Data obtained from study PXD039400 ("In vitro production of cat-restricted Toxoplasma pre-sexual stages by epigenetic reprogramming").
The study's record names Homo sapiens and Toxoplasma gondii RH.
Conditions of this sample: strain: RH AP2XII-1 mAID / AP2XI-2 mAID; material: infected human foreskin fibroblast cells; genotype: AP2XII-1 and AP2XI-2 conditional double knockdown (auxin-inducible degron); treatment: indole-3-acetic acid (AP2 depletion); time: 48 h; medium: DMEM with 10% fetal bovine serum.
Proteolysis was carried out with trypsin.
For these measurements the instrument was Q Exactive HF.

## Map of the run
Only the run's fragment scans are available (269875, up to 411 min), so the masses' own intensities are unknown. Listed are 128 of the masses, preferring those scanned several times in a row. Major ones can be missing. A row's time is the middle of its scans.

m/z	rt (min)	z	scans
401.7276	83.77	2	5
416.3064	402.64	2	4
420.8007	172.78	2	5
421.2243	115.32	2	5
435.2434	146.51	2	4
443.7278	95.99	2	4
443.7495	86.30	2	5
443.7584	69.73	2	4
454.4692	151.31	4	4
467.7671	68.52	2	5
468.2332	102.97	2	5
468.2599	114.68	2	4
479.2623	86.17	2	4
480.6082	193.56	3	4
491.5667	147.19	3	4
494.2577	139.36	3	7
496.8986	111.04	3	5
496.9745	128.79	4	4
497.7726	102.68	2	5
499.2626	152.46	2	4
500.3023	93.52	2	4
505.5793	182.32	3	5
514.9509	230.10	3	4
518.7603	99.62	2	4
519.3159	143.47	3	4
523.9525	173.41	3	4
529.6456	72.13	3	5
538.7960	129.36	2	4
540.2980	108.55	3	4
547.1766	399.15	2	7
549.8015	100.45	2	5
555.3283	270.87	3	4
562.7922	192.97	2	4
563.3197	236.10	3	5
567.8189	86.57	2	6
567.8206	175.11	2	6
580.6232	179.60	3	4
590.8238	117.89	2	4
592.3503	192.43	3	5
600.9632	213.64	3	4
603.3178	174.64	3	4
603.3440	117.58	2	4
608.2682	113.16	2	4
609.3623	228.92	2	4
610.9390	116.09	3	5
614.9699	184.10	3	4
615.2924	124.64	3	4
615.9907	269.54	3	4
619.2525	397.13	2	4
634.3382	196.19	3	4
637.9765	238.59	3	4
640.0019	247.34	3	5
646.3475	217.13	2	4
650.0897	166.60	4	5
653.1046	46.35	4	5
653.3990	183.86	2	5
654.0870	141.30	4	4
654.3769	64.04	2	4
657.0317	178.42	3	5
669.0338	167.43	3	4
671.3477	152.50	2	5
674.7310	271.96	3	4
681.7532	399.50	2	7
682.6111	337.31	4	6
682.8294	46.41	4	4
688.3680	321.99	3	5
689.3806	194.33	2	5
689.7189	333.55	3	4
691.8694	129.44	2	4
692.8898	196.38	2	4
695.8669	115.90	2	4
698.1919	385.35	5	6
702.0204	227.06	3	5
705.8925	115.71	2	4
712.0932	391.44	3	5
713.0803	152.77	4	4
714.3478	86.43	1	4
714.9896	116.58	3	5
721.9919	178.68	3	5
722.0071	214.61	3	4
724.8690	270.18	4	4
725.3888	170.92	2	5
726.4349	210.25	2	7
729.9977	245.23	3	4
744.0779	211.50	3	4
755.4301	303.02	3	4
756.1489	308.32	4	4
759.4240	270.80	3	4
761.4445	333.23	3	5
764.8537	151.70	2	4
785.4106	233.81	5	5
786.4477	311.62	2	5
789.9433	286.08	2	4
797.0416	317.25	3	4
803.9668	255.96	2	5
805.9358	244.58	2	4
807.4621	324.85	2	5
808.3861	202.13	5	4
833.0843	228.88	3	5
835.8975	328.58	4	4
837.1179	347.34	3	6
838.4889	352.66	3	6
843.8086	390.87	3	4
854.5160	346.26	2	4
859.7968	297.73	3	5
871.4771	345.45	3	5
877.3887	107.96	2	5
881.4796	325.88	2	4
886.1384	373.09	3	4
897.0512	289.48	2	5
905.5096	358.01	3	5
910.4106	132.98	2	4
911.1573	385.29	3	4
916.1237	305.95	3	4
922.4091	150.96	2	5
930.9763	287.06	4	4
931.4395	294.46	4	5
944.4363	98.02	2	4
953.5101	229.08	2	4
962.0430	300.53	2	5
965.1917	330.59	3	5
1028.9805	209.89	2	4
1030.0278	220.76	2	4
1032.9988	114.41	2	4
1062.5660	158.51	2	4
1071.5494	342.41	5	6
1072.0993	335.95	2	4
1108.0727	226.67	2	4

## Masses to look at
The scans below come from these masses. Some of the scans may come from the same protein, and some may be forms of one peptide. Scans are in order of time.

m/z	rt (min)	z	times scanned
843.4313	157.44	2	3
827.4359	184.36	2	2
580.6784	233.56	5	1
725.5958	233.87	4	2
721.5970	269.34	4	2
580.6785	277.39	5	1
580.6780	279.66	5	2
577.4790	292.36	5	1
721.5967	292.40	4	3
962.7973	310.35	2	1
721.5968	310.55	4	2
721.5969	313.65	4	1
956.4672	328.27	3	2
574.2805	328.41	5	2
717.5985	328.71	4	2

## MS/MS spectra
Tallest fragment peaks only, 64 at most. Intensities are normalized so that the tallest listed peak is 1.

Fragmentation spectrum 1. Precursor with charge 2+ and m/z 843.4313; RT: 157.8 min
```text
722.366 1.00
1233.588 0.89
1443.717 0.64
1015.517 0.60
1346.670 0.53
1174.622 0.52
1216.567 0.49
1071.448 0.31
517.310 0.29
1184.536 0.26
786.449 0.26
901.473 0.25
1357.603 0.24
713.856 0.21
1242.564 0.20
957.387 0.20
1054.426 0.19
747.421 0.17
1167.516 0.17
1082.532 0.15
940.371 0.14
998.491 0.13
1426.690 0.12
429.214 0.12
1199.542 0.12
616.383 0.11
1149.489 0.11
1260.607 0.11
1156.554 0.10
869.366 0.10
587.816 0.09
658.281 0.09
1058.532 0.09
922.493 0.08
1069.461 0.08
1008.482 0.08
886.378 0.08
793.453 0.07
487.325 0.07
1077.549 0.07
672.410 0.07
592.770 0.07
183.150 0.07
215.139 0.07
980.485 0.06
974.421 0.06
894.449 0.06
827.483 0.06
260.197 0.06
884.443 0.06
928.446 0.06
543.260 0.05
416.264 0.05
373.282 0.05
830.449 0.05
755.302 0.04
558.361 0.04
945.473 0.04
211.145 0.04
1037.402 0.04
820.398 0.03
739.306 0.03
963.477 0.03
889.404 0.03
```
Possible identities:
  ELPLW(+31.99)NDNNANLLK, probability 0.90
Fragment ions:
* 183.150 = int. LP-CO
* 211.145 = int. LP
* 215.139 = a2
* 260.197 = y2
* 373.282 = y3
* 429.214 = int. PLW(+31.99)
* 487.325 = y4
* 543.260 = int. PLW(+31.99)N
* 558.361 = y5
* 658.281 = int. PLW(+31.99)ND
* 672.410 = y6
* 713.856 = y12-NH3 2+
* 722.366 = y12 2+
* 786.449 = y7
* 884.443 = y8-NH3
* 901.473 = y8
* 998.491 = y9-NH3
* 1015.517 = y9
* 1199.542 = b10
* 1216.567 = y10-NH3
* 1233.588 = y10
* 1346.670 = y11
* 1426.690 = y12-NH3
* 1443.717 = y12

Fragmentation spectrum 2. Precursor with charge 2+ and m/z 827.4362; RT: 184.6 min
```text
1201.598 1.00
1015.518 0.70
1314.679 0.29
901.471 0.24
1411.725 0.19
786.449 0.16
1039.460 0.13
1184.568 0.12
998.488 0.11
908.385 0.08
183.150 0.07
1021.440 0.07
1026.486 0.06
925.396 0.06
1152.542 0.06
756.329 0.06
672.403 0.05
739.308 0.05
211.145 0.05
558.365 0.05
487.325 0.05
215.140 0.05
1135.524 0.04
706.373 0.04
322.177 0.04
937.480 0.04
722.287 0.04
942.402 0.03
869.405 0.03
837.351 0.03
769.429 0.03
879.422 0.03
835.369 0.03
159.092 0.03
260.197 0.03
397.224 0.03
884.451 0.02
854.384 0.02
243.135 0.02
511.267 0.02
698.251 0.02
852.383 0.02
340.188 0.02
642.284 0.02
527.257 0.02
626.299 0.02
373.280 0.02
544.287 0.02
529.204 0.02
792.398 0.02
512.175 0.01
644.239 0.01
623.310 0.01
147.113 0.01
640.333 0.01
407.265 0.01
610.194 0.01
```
Against scan 1, the neutral mass is about 31.99 Da lighter. Shared peaks include scan 1's y2, y3, y4, y5, y6, y7, y8 and y9. Moved by the same mass, divided by the ion's charge: scan 1's y10 to 1201.598, y11 to 1314.679, y12 to 1411.725, y12 2+ to 706.373.
Possible identities:
  ELPLWNDNNANLLK, probability 0.99
Fragment ions:
* 147.113 = y1
* 159.092 = Imm-W
* 183.150 = int. LP-CO
* 211.145 = int. LP
* 215.140 = a2
* 243.135 = b2
* 260.197 = y2
* 322.177 = b3-H2O
* 340.188 = b3
* 373.280 = y3
* 397.224 = int. PLW
* 487.325 = y4
* 511.267 = int. PLWN
* 558.365 = y5
* 626.299 = int. PLWND
* 672.403 = y6
* 706.373 = y12 2+
* 769.429 = y7-NH3
* 786.449 = y7
* 884.451 = y8-NH3
* 901.471 = y8
* 998.488 = y9-NH3
* 1015.518 = y9
* 1184.568 = y10-NH3
* 1201.598 = y10
* 1314.679 = y11
* 1411.725 = y12

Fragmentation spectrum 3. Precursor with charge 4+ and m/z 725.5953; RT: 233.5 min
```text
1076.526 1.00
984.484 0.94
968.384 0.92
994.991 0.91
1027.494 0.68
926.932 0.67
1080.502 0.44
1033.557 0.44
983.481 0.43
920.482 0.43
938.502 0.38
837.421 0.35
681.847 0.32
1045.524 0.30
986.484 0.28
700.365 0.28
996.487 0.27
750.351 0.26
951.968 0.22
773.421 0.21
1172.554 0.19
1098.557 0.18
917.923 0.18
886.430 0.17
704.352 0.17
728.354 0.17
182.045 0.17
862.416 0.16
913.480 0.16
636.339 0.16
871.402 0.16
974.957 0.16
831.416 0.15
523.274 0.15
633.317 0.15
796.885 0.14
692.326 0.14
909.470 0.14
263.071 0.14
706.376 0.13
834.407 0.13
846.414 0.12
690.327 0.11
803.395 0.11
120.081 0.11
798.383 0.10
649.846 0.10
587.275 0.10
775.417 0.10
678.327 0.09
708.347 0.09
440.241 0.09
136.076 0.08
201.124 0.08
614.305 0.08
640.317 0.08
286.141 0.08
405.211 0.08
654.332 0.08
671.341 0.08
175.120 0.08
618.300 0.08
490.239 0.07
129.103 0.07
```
Possible identities:
  DM(+15.99)TDLGVVSLEMETHQIFHLM(+15.99)HQR, probability 0.99
Fragment ions:
* 120.081 = Imm-F
* 175.120 = y1
* 263.071 = b2
* 286.141 = int. DLG
* 440.241 = y3
* 523.274 = y4-CH4SO
* 587.275 = y4
* 618.300 = y14 3+
* 649.846 = y10-CH4SO 2+
* 681.847 = y10 2+
* 700.365 = y5
* 773.421 = y6-CH4SO
* 796.885 = y12 2+
* 837.421 = y6
* 862.416 = y13 2+
* 917.923 = y14-H2O 2+
* 926.932 = y14 2+
* 974.957 = y15-NH3 2+
* 983.481 = y15 2+
* 984.484 = y7
* 1076.526 = y17 2+

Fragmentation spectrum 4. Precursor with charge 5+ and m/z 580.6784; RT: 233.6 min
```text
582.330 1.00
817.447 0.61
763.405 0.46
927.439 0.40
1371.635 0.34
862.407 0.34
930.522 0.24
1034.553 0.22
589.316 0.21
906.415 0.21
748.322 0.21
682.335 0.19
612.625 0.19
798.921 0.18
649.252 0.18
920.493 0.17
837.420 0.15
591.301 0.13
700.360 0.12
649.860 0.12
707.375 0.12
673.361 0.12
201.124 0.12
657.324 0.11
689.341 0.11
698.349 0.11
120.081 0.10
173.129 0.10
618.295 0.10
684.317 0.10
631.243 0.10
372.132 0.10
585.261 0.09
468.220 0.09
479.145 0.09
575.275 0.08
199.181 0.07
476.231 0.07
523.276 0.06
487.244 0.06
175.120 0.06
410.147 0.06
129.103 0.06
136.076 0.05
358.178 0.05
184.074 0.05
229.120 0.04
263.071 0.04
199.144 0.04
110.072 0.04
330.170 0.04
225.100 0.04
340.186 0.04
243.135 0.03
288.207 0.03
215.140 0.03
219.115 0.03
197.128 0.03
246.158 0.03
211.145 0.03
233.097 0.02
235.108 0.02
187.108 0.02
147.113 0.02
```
The same neutral mass as scan 3, at another charge and at about the same time. The peaks in common include that scan's b2, y1, y5, y6, y13 2+ and y14 3+.
Possible identities:
  DM(+15.99)TDLGVVSLEMETHQIFHLM(+15.99)HQR, probability 0.90
Fragment ions:
* 110.072 = Imm-H
* 120.081 = Imm-F
* 175.120 = y1
* 263.071 = b2
* 479.145 = b4
* 523.276 = y4-CH4SO
* 575.275 = y13 3+
* 618.295 = y14 3+
* 631.243 = b6-H2O
* 649.252 = b6
* 700.360 = y5
* 748.322 = b7
* 837.420 = y6
* 862.407 = y13 2+
* 920.493 = y7-CH4SO

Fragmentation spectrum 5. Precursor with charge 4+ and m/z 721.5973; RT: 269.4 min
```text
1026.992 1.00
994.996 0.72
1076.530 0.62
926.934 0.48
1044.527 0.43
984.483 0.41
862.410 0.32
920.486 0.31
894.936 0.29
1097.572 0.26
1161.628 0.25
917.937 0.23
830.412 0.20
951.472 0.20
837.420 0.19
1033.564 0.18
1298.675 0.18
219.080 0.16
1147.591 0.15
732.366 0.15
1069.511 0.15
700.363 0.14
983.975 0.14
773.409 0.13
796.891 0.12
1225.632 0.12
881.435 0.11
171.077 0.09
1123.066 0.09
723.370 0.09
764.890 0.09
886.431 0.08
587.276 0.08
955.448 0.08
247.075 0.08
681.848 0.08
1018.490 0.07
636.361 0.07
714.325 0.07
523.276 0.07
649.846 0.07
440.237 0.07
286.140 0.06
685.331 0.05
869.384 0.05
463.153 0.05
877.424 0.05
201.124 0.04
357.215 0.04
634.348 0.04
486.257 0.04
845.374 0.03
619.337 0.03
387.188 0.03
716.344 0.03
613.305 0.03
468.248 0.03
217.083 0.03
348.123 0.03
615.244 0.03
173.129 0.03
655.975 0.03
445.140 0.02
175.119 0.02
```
Compared with scan 3, this peptide measures about 15.99 Da lighter. The peaks in common include that scan's y5, y6, y7, y10 2+, y12 2+, y13 2+, y14 2+ and y17 2+. Shifted by that mass: scan 3's b2 to 247.075.
Possible identities:
  DMTDLGVVSLEMETHQIFHLM(+15.99)HQR, probability 0.99
Fragment ions:
* 173.129 = int. SL-CO
* 175.119 = y1
* 201.124 = int. SL
* 217.083 = int. TD
* 219.080 = a2
* 247.075 = b2
* 286.140 = int. DLG
* 348.123 = b3
* 387.188 = int. TDLG
* 440.237 = y3
* 445.140 = b4-H2O
* 463.153 = b4
* 523.276 = y4-CH4SO
* 587.276 = y4
* 615.244 = b6-H2O
* 636.361 = y5-CH4SO
* 649.846 = y10-CH4SO 2+
* 655.975 = y15 3+
* 681.848 = y10 2+
* 700.363 = y5
* 714.325 = b7-H2O
* 723.370 = y11-H2O 2+
* 732.366 = y11 2+
* 764.890 = y12-CH4SO 2+
* 796.891 = y12 2+
* 830.412 = y13-CH4SO 2+
* 837.420 = y6
* 862.410 = y13 2+
* 894.936 = y14-CH4SO 2+
* 917.937 = y14-H2O 2+
* 920.486 = y7-CH4SO
* 926.934 = y14 2+
* 984.483 = y7
* 994.996 = y16-CH4SO 2+
* 1018.490 = y16-NH3 2+
* 1026.992 = y16 2+
* 1033.564 = y8-CH4SO
* 1044.527 = y17-CH4SO 2+
* 1076.530 = y17 2+
* 1097.572 = y8
* 1161.628 = y9-CH4SO
* 1225.632 = y9

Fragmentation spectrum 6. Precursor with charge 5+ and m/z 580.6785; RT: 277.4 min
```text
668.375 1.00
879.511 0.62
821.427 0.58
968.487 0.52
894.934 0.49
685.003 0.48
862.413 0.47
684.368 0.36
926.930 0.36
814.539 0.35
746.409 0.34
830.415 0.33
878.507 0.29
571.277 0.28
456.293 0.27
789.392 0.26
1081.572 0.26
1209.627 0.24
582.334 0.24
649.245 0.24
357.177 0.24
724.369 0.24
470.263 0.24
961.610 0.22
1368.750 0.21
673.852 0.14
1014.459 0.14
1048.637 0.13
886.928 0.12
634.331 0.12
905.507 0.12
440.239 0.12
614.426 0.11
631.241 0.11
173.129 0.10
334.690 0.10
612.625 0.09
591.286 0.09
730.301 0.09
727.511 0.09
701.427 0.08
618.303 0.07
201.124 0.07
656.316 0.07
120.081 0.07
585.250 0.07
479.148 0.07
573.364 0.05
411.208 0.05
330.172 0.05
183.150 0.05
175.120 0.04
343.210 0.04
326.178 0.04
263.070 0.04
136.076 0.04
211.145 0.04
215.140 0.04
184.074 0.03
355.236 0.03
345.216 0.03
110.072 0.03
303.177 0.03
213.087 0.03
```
The same precursor as scan 4, but 44 min later. A modification may sit on another residue here, which would move the fragments between the two sites. Shared peaks include scan 4's b2, b4, b6, y1, y13 2+ and y14 3+.
Possible identities:
  DM(+15.99)TDLGVVSLEM(+15.99)ETHQIFHLMHQR, probability 0.99
Fragment ions:
* 110.072 = Imm-H
* 120.081 = Imm-F
* 173.129 = int. SL-CO
* 175.120 = y1
* 201.124 = int. SL
* 263.070 = b2
* 303.177 = y2
* 411.208 = y6 2+
* 440.239 = y3
* 479.148 = b4
* 571.277 = y4
* 585.250 = b6-CH4SO
* 618.303 = y14 3+
* 631.241 = b6-H2O
* 649.245 = b6
* 673.852 = y10 2+
* 684.368 = y5
* 685.003 = y16 3+
* 724.369 = y11 2+
* 730.301 = b7-H2O
* 821.427 = y6
* 830.415 = y13-CH4SO 2+
* 862.413 = y13 2+
* 894.934 = y14-CH4SO 2+
* 926.930 = y14 2+
* 968.487 = y7
* 1081.572 = y8
* 1209.627 = y9
Likely co-fragmented peptide: LDQLIYIPLPDLPAR [z=3] - y3 343.210, b3 357.177, y4 456.293, b4 470.263, y6 668.375, b6 746.409, y8 878.507

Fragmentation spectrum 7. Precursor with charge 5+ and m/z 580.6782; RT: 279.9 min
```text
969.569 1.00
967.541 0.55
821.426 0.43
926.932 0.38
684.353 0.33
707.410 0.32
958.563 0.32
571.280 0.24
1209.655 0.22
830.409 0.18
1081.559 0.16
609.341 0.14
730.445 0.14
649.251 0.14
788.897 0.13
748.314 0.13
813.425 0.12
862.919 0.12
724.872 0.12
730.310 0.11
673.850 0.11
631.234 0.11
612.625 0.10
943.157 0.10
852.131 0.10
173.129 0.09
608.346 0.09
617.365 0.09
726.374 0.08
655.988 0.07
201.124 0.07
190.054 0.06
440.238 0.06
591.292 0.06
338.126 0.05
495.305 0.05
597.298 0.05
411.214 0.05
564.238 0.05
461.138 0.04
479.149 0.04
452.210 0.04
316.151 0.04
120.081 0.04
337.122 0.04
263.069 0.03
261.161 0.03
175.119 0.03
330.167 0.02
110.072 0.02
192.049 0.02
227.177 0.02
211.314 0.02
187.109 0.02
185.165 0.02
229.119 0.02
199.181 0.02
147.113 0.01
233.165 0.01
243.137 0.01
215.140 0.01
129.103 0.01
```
The same precursor as scan 4, but 46 min later. A modification may sit on another residue here, which would move the fragments between the two sites. The peaks in common include that scan's b2, b4, b6, b7 and y1.
Possible identities:
  DM(+15.99)TDLGVVSLEM(+15.99)ETHQIFHLMHQR, probability 0.99
Fragment ions:
* 110.072 = Imm-H
* 120.081 = Imm-F
* 175.119 = y1
* 263.069 = b2
* 330.167 = int. TDL
* 411.214 = y6 2+
* 440.238 = y3
* 461.138 = b4-H2O
* 479.149 = b4
* 571.280 = y4
* 631.234 = b6-H2O
* 649.251 = b6
* 655.988 = y15 3+
* 673.850 = y10 2+
* 684.353 = y5
* 730.310 = b7-H2O
* 748.314 = b7
* 788.897 = y12 2+
* 821.426 = y6
* 926.932 = y14 2+
* 1081.559 = y8
* 1209.655 = y9

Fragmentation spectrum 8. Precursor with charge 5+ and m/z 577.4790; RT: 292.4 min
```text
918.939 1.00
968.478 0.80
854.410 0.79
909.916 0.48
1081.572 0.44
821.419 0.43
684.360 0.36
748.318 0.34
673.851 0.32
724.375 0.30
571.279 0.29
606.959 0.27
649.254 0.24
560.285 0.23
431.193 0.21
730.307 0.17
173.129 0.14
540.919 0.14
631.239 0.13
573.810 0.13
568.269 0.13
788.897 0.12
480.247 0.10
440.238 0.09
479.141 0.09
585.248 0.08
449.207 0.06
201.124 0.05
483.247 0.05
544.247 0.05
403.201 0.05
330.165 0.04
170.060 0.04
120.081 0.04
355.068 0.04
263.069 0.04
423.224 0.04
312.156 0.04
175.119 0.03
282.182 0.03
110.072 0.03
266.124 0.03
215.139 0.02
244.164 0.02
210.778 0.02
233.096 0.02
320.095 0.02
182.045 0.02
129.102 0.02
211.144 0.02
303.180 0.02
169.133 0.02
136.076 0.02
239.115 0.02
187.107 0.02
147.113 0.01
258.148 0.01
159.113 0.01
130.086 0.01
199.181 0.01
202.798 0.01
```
Compared with scan 3, this peptide measures about 15.99 Da lighter. Shared peaks include that scan's b2, y1 and y3. Shifted by that mass, divided by the ion's charge: that scan's y4 to 571.279, y5 to 684.360, y6 to 821.419, y7 to 968.478, y10 2+ to 673.851.
Possible identities:
  DM(+15.99)TDLGVVSLEMETHQIFHLMHQR, probability 0.99
Fragment ions:
* 110.072 = Imm-H
* 120.081 = Imm-F
* 159.113 = int. VS-CO
* 173.129 = int. SL-CO
* 175.119 = y1
* 187.107 = int. VS
* 201.124 = int. SL
* 239.115 = int. TH
* 263.069 = b2
* 266.124 = int. HQ
* 303.180 = y2
* 312.156 = int. TDL-H2O
* 330.165 = int. TDL
* 440.238 = y3
* 479.141 = b4
* 483.247 = y11 3+
* 571.279 = y4
* 585.248 = b6-CH4SO
* 631.239 = b6-H2O
* 649.254 = b6
* 673.851 = y10 2+
* 684.360 = y5
* 724.375 = y11 2+
* 730.307 = b7-H2O
* 748.318 = b7
* 788.897 = y12 2+
* 821.419 = y6
* 854.410 = y13 2+
* 909.916 = y14-H2O 2+
* 918.939 = y14 2+
* 968.478 = y7
* 1081.572 = y8

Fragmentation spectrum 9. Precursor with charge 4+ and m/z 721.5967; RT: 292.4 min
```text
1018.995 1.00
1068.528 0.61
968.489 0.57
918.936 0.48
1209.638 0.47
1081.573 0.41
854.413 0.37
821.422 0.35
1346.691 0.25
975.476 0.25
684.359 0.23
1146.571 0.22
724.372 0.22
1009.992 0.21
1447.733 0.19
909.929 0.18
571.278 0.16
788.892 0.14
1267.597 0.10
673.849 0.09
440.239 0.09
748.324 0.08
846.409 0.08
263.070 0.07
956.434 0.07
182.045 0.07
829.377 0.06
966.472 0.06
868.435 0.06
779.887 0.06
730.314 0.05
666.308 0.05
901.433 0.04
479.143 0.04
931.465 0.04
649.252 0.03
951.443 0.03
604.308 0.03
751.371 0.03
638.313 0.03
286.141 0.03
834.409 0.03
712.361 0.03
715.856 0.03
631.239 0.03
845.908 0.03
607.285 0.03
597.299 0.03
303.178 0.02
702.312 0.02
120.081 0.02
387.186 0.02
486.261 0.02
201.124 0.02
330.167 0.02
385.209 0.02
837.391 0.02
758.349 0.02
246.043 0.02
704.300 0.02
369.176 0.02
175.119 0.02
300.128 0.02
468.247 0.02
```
Same neutral mass as scan 8, in a different charge state and at about the same time. Shared peaks include scan 8's y6, y7, y8, y10 2+, y11 2+, y12 2+, y13 2+ and y14 2+.
Possible identities:
  DM(+15.99)TDLGVVSLEMETHQIFHLMHQR, probability 0.99
Fragment ions:
* 120.081 = Imm-F
* 175.119 = y1
* 201.124 = int. SL
* 263.070 = b2
* 286.141 = y4 2+
* 303.178 = y2
* 330.167 = int. TDL
* 385.209 = int. DLGV
* 387.186 = int. TDLG
* 440.239 = y3
* 479.143 = b4
* 571.278 = y4
* 631.239 = b6-H2O
* 649.252 = b6
* 673.849 = y10 2+
* 684.359 = y5
* 715.856 = y11-NH3 2+
* 724.372 = y11 2+
* 730.314 = b7-H2O
* 748.324 = b7
* 779.887 = y12-H2O 2+
* 788.892 = y12 2+
* 821.422 = y6
* 829.377 = b8-H2O
* 845.908 = y13-NH3 2+
* 854.413 = y13 2+
* 909.929 = y14-H2O 2+
* 918.936 = y14 2+
* 966.472 = y15-H2O 2+
* 968.489 = y7
* 975.476 = y15 2+
* 1009.992 = y16-H2O 2+
* 1018.995 = y16 2+
* 1068.528 = y17 2+
* 1081.573 = y8
* 1146.571 = y19 2+
* 1209.638 = y9
* 1346.691 = y10
* 1447.733 = y11

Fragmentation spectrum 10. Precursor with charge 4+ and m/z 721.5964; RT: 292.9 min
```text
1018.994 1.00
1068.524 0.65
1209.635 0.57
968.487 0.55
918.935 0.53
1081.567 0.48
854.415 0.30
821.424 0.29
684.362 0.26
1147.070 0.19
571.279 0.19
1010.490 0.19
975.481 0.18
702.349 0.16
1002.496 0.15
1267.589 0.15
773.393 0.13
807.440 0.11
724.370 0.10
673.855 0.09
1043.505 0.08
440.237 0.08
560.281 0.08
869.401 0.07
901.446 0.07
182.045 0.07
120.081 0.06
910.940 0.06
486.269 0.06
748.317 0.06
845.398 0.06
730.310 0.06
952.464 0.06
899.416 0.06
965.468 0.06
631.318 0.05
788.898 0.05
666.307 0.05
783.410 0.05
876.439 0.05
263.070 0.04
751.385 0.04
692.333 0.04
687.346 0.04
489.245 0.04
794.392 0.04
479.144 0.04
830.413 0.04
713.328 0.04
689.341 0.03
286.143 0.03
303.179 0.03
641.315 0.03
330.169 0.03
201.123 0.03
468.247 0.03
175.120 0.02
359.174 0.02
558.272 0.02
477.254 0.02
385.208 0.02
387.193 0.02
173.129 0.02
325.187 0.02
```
The same precursor as scan 9. The peaks in common include scan 9's y10 2+, y11 2+, y12 2+, y13 2+, y14 2+, y15 2+, y16 2+ and y17 2+.
Possible identities:
  DM(+15.99)TDLGVVSLEMETHQIFHLMHQR, probability 0.99
Fragment ions:
* 120.081 = Imm-F
* 173.129 = int. SL-CO
* 175.120 = y1
* 201.123 = int. SL
* 263.070 = b2
* 286.143 = y4 2+
* 303.179 = y2
* 330.169 = int. TDL
* 385.208 = int. DLGV
* 440.237 = y3
* 479.144 = b4
* 571.279 = y4
* 673.855 = y10 2+
* 684.362 = y5
* 724.370 = y11 2+
* 730.310 = b7-H2O
* 748.317 = b7
* 788.898 = y12 2+
* 821.424 = y6
* 845.398 = y13-H2O 2+
* 854.415 = y13 2+
* 918.935 = y14 2+
* 968.487 = y7
* 975.481 = y15 2+
* 1010.490 = y16-NH3 2+
* 1018.994 = y16 2+
* 1068.524 = y17 2+
* 1081.567 = y8
* 1209.635 = y9
Likely co-fragmented peptide: EALLGSPAAAAAAAGISSAADAAAQAAAAGEAGR [z=4] - y5 489.245, y6 560.281, y7 631.318, y8 702.349, y9 773.393, y10 901.446

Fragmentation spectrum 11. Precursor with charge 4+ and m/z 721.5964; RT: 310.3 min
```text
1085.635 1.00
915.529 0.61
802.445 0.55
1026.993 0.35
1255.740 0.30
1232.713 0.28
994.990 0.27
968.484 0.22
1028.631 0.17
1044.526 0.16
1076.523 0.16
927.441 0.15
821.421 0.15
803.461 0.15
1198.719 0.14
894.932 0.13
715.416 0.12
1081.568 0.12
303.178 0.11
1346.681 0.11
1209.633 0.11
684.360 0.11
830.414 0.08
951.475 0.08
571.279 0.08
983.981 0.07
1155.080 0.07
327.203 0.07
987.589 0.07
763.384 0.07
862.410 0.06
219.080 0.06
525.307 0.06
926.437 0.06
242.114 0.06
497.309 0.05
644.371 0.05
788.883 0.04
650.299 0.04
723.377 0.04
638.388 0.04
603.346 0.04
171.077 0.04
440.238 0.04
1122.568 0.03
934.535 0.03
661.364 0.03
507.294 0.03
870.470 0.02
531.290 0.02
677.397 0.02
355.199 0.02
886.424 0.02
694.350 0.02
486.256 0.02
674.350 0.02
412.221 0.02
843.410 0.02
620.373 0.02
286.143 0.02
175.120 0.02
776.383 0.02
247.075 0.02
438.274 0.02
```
The same precursor as scan 10, but 17 min later. A modification may sit on another residue here, which would move the fragments between the two sites. Shared peaks include scan 10's y4, y4 2+, y5, y6, y7, y8, y9 and y12 2+.
Possible identities:
  DMTDLGVVSLEM(+15.99)ETHQIFHLMHQR, probability 0.99
Fragment ions:
* 175.120 = y1
* 219.080 = a2
* 247.075 = b2
* 286.143 = y4 2+
* 303.178 = y2
* 440.238 = y3
* 571.279 = y4
* 684.360 = y5
* 788.883 = y12 2+
* 821.421 = y6
* 830.414 = y13-CH4SO 2+
* 862.410 = y13 2+
* 951.475 = y7-NH3
* 968.484 = y7
* 994.990 = y16-CH4SO 2+
* 1026.993 = y16 2+
* 1044.526 = y17-CH4SO 2+
* 1076.523 = y17 2+
* 1081.568 = y8
* 1209.633 = y9
* 1346.681 = y10
Likely co-fragmented peptide: SPGLGLLSALLDQR [z=2] - b3 242.114, b4 355.199, b5 412.221, b6 525.307, y4 531.290, b7 638.388, y5 644.371, y7 802.445, y8 915.529, y10 1085.635, y11 1198.719, y12 1255.740

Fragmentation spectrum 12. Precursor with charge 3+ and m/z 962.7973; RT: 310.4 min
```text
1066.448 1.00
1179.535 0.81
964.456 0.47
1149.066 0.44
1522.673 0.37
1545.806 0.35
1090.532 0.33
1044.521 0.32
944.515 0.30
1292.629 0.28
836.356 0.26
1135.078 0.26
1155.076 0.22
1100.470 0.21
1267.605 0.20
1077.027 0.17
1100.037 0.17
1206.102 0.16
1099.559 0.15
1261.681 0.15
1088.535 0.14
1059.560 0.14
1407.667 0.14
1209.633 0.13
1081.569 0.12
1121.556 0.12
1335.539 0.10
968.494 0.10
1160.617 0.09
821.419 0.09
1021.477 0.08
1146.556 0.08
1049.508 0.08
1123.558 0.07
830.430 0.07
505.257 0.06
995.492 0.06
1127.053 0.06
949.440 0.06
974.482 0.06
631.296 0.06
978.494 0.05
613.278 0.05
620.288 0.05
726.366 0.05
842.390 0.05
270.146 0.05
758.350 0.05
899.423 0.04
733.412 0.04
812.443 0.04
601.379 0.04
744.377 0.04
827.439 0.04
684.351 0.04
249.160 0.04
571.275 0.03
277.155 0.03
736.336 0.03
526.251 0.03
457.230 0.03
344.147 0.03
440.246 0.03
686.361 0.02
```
Possible identities:
  DM(+15.99)TDLGVVSLEMETHQIFHLMHQR selected as M+3, probability 0.65
  DMTDLGVVSLEM(+15.99)ETHQIFHLMHQR selected as M+3, probability 0.20
Fragment ions for the first candidate:
* 571.275 = y4
* 684.351 = y5
* 821.419 = y6
* 949.440 = b17-H2O 2+
* 968.494 = y7
* 1081.569 = y8
* 1146.556 = y19 2+
* 1209.633 = y9

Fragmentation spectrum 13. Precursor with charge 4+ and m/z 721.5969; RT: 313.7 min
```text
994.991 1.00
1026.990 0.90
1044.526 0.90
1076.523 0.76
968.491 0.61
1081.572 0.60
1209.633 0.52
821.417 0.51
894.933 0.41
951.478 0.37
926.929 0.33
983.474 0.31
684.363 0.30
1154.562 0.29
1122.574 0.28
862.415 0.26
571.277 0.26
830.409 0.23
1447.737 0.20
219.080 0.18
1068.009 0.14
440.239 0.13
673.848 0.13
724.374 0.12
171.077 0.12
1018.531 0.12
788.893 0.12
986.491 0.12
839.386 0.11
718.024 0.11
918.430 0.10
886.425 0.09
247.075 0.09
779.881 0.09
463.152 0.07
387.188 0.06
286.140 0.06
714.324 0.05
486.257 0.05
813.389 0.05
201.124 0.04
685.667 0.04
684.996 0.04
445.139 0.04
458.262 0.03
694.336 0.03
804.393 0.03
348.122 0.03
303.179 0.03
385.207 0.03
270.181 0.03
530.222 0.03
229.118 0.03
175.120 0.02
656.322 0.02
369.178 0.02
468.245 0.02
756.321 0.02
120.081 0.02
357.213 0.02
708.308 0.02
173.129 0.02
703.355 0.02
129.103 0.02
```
The same neutral mass as scan 8, at another charge, but 21 min later. A modification may sit on another residue here, which would move the fragments between the two sites. Recurring here: that scan's y4, y5, y6, y7, y8, y10 2+, y11 2+ and y12 2+.
Possible identities:
  DMTDLGVVSLEM(+15.99)ETHQIFHLMHQR, probability 0.99
Fragment ions:
* 120.081 = Imm-F
* 173.129 = int. SL-CO
* 175.120 = y1
* 201.124 = int. SL
* 219.080 = a2
* 229.118 = int. DL
* 247.075 = b2
* 270.181 = int. LGV
* 286.140 = y4 2+
* 303.179 = y2
* 348.122 = b3
* 385.207 = int. DLGV
* 387.188 = int. TDLG
* 440.239 = y3
* 445.139 = b4-H2O
* 463.152 = b4
* 571.277 = y4
* 673.848 = y10 2+
* 684.363 = y5
* 684.996 = y16 3+
* 718.024 = y17 3+
* 724.374 = y11 2+
* 779.881 = y12-H2O 2+
* 788.893 = y12 2+
* 804.393 = y6-NH3
* 813.389 = b8-H2O
* 821.417 = y6
* 830.409 = y13-CH4SO 2+
* 862.415 = y13 2+
* 894.933 = y14-CH4SO 2+
* 918.430 = b9
* 926.929 = y14 2+
* 951.478 = y15-CH4SO 2+
* 968.491 = y7
* 983.474 = y15 2+
* 994.991 = y16-CH4SO 2+
* 1026.990 = y16 2+
* 1044.526 = y17-CH4SO 2+
* 1068.009 = y17-NH3 2+
* 1076.523 = y17 2+
* 1081.572 = y8
* 1122.574 = y19-CH4SO 2+
* 1154.562 = y19 2+
* 1209.633 = y9
* 1447.737 = y11

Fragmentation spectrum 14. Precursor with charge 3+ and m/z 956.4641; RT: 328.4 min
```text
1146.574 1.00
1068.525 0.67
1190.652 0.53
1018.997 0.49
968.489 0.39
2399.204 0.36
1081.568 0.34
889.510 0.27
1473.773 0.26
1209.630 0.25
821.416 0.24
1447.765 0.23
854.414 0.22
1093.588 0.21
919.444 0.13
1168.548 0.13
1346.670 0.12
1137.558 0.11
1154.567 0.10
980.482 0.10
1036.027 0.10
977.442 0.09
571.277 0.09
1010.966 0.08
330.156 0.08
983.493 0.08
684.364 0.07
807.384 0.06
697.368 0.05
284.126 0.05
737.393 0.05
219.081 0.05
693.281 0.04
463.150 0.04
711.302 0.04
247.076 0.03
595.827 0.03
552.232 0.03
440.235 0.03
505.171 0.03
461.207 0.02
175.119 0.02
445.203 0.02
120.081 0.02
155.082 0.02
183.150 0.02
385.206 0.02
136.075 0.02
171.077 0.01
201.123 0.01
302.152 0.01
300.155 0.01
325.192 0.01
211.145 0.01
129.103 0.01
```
Against scan 10, the neutral mass is about 15.99 Da lighter. Recurring here: that scan's y5, y6, y7, y8, y9, y13 2+, y16 2+ and y17 2+. Moved by the same mass: that scan's b4 to 463.150.
Possible identities:
  DMTDLGVVSLEMETHQIFHLMHQR, probability 0.99
Fragment ions:
* 120.081 = Imm-F
* 175.119 = y1
* 201.123 = int. SL
* 219.081 = a2
* 247.076 = b2
* 385.206 = int. DLGV
* 440.235 = y3
* 461.207 = int. MTDL
* 463.150 = b4
* 571.277 = y4
* 684.364 = y5
* 821.416 = y6
* 854.414 = y13 2+
* 968.489 = y7
* 1018.997 = y16 2+
* 1068.525 = y17 2+
* 1081.568 = y8
* 1137.558 = y19-H2O 2+
* 1146.574 = y19 2+
* 1209.630 = y9
* 1346.670 = y10
* 1447.765 = y11

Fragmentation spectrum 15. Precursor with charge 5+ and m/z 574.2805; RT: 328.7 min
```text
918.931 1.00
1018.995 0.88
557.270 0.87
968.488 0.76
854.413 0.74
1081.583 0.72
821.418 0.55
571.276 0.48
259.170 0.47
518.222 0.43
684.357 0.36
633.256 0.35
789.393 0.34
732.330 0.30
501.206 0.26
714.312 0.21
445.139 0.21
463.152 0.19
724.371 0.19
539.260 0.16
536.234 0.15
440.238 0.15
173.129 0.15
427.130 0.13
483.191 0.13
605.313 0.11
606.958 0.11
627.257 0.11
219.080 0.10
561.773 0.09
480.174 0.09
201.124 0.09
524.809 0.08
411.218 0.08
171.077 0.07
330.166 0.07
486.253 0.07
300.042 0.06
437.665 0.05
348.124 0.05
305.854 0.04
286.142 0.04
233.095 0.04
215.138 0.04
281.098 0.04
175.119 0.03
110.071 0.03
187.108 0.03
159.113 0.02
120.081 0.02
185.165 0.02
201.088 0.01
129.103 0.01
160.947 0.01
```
Same neutral mass as scan 14, at another charge and at about the same time. Recurring here: scan 14's y3, y4, y5, y6, y7, y8, y13 2+ and y16 2+.
Possible identities:
  DMTDLGVVSLEMETHQIFHLMHQR, probability 0.99
Fragment ions:
* 110.071 = Imm-H
* 120.081 = Imm-F
* 159.113 = int. VS-CO
* 173.129 = int. SL-CO
* 175.119 = y1
* 187.108 = int. VS
* 201.124 = int. SL
* 219.080 = a2
* 233.095 = int. MT
* 286.142 = y4 2+
* 330.166 = int. TDL
* 348.124 = b3
* 411.218 = y6 2+
* 440.238 = y3
* 445.139 = b4-H2O
* 463.152 = b4
* 571.276 = y4
* 605.313 = y9 2+
* 633.256 = b6
* 684.357 = y5
* 714.312 = b7-H2O
* 724.371 = y11 2+
* 732.330 = b7
* 821.418 = y6
* 854.413 = y13 2+
* 918.931 = y14 2+
* 968.488 = y7
* 1018.995 = y16 2+
* 1081.583 = y8

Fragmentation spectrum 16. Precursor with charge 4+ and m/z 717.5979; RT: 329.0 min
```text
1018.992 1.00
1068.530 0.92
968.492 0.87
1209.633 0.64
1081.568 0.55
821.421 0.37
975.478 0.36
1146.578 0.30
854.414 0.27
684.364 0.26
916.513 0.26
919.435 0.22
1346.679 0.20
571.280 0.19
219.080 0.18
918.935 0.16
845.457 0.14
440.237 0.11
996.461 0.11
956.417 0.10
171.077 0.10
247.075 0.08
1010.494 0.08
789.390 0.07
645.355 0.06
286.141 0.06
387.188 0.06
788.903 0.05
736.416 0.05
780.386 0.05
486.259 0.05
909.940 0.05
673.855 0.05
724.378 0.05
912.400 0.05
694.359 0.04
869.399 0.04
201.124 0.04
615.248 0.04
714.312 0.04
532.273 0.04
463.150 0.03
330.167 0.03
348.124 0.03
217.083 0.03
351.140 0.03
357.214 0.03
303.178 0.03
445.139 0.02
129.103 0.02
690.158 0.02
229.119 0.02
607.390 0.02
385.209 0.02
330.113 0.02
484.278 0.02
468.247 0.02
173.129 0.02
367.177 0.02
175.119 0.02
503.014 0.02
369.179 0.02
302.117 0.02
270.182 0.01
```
The same neutral mass as scan 15, in a different charge state and at about the same time. Shared peaks include scan 15's y5, y6, y7, y8, y11 2+, y13 2+, y14 2+ and y16 2+.
Possible identities:
  DMTDLGVVSLEMETHQIFHLMHQR, probability 0.99
Fragment ions:
* 173.129 = int. SL-CO
* 175.119 = y1
* 201.124 = int. SL
* 217.083 = int. TD
* 219.080 = a2
* 229.119 = int. DL
* 247.075 = b2
* 270.182 = int. LGV
* 286.141 = y4 2+
* 303.178 = y2
* 330.113 = b3-H2O
* 330.167 = int. TDL
* 348.124 = b3
* 385.209 = int. DLGV
* 387.188 = int. TDLG
* 440.237 = y3
* 445.139 = b4-H2O
* 463.150 = b4
* 571.280 = y4
* 615.248 = b6-H2O
* 673.855 = y10 2+
* 684.364 = y5
* 714.312 = b7-H2O
* 724.378 = y11 2+
* 780.386 = y12-NH3 2+
* 788.903 = y12 2+
* 821.421 = y6
* 854.414 = y13 2+
* 909.940 = y14-H2O 2+
* 918.935 = y14 2+
* 919.435 = y14 2+ M+1
* 968.492 = y7
* 975.478 = y15 2+
* 1010.494 = y16-NH3 2+
* 1018.992 = y16 2+
* 1068.530 = y17 2+
* 1081.568 = y8
* 1146.578 = y19 2+
* 1209.633 = y9
* 1346.679 = y10

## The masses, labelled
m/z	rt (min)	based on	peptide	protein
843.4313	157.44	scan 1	ELPLW(+31.99)NDNNANLLK	Phosphorylase family protein (A0A0F7V4E5)
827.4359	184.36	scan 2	ELPLWNDNNANLLK	Phosphorylase family protein (A0A0F7V4E5)
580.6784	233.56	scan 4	DM(+15.99)TDLGVVSLEMETHQIFHLM(+15.99)HQR	Phosphorylase family protein (A0A0F7V4E5)
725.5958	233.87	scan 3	DM(+15.99)TDLGVVSLEMETHQIFHLM(+15.99)HQR	Phosphorylase family protein (A0A0F7V4E5)
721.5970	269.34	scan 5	DMTDLGVVSLEMETHQIFHLM(+15.99)HQR	Phosphorylase family protein (A0A0F7V4E5)
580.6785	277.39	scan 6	DM(+15.99)TDLGVVSLEM(+15.99)ETHQIFHLMHQR	Phosphorylase family protein (A0A0F7V4E5)
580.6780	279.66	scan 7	DM(+15.99)TDLGVVSLEM(+15.99)ETHQIFHLMHQR	Phosphorylase family protein (A0A0F7V4E5)
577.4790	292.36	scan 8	DM(+15.99)TDLGVVSLEMETHQIFHLMHQR	Phosphorylase family protein (A0A0F7V4E5)
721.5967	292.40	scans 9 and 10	DM(+15.99)TDLGVVSLEMETHQIFHLMHQR	Phosphorylase family protein (A0A0F7V4E5)
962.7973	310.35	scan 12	DM(+15.99)TDLGVVSLEMETHQIFHLMHQR selected as M+3 (site uncertain)	Phosphorylase family protein (A0A0F7V4E5)
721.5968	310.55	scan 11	DMTDLGVVSLEM(+15.99)ETHQIFHLMHQR	Phosphorylase family protein (A0A0F7V4E5)
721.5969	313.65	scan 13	DMTDLGVVSLEM(+15.99)ETHQIFHLMHQR	Phosphorylase family protein (A0A0F7V4E5)
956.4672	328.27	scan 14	DMTDLGVVSLEMETHQIFHLMHQR	Phosphorylase family protein (A0A0F7V4E5)
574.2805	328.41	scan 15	DMTDLGVVSLEMETHQIFHLMHQR	Phosphorylase family protein (A0A0F7V4E5)
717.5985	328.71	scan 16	DMTDLGVVSLEMETHQIFHLMHQR	Phosphorylase family protein (A0A0F7V4E5)

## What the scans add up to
- Scans 1, 2, 3, 4, 5, 6, 7, 8, 9, 10, 11, 12, 13, 14, 15 and 16: 2 peptides of Phosphorylase family protein (BN1205_094720, A0A0F7V4E5, Toxoplasma gondii). These scans cover residues 202-239 of its 303 residues.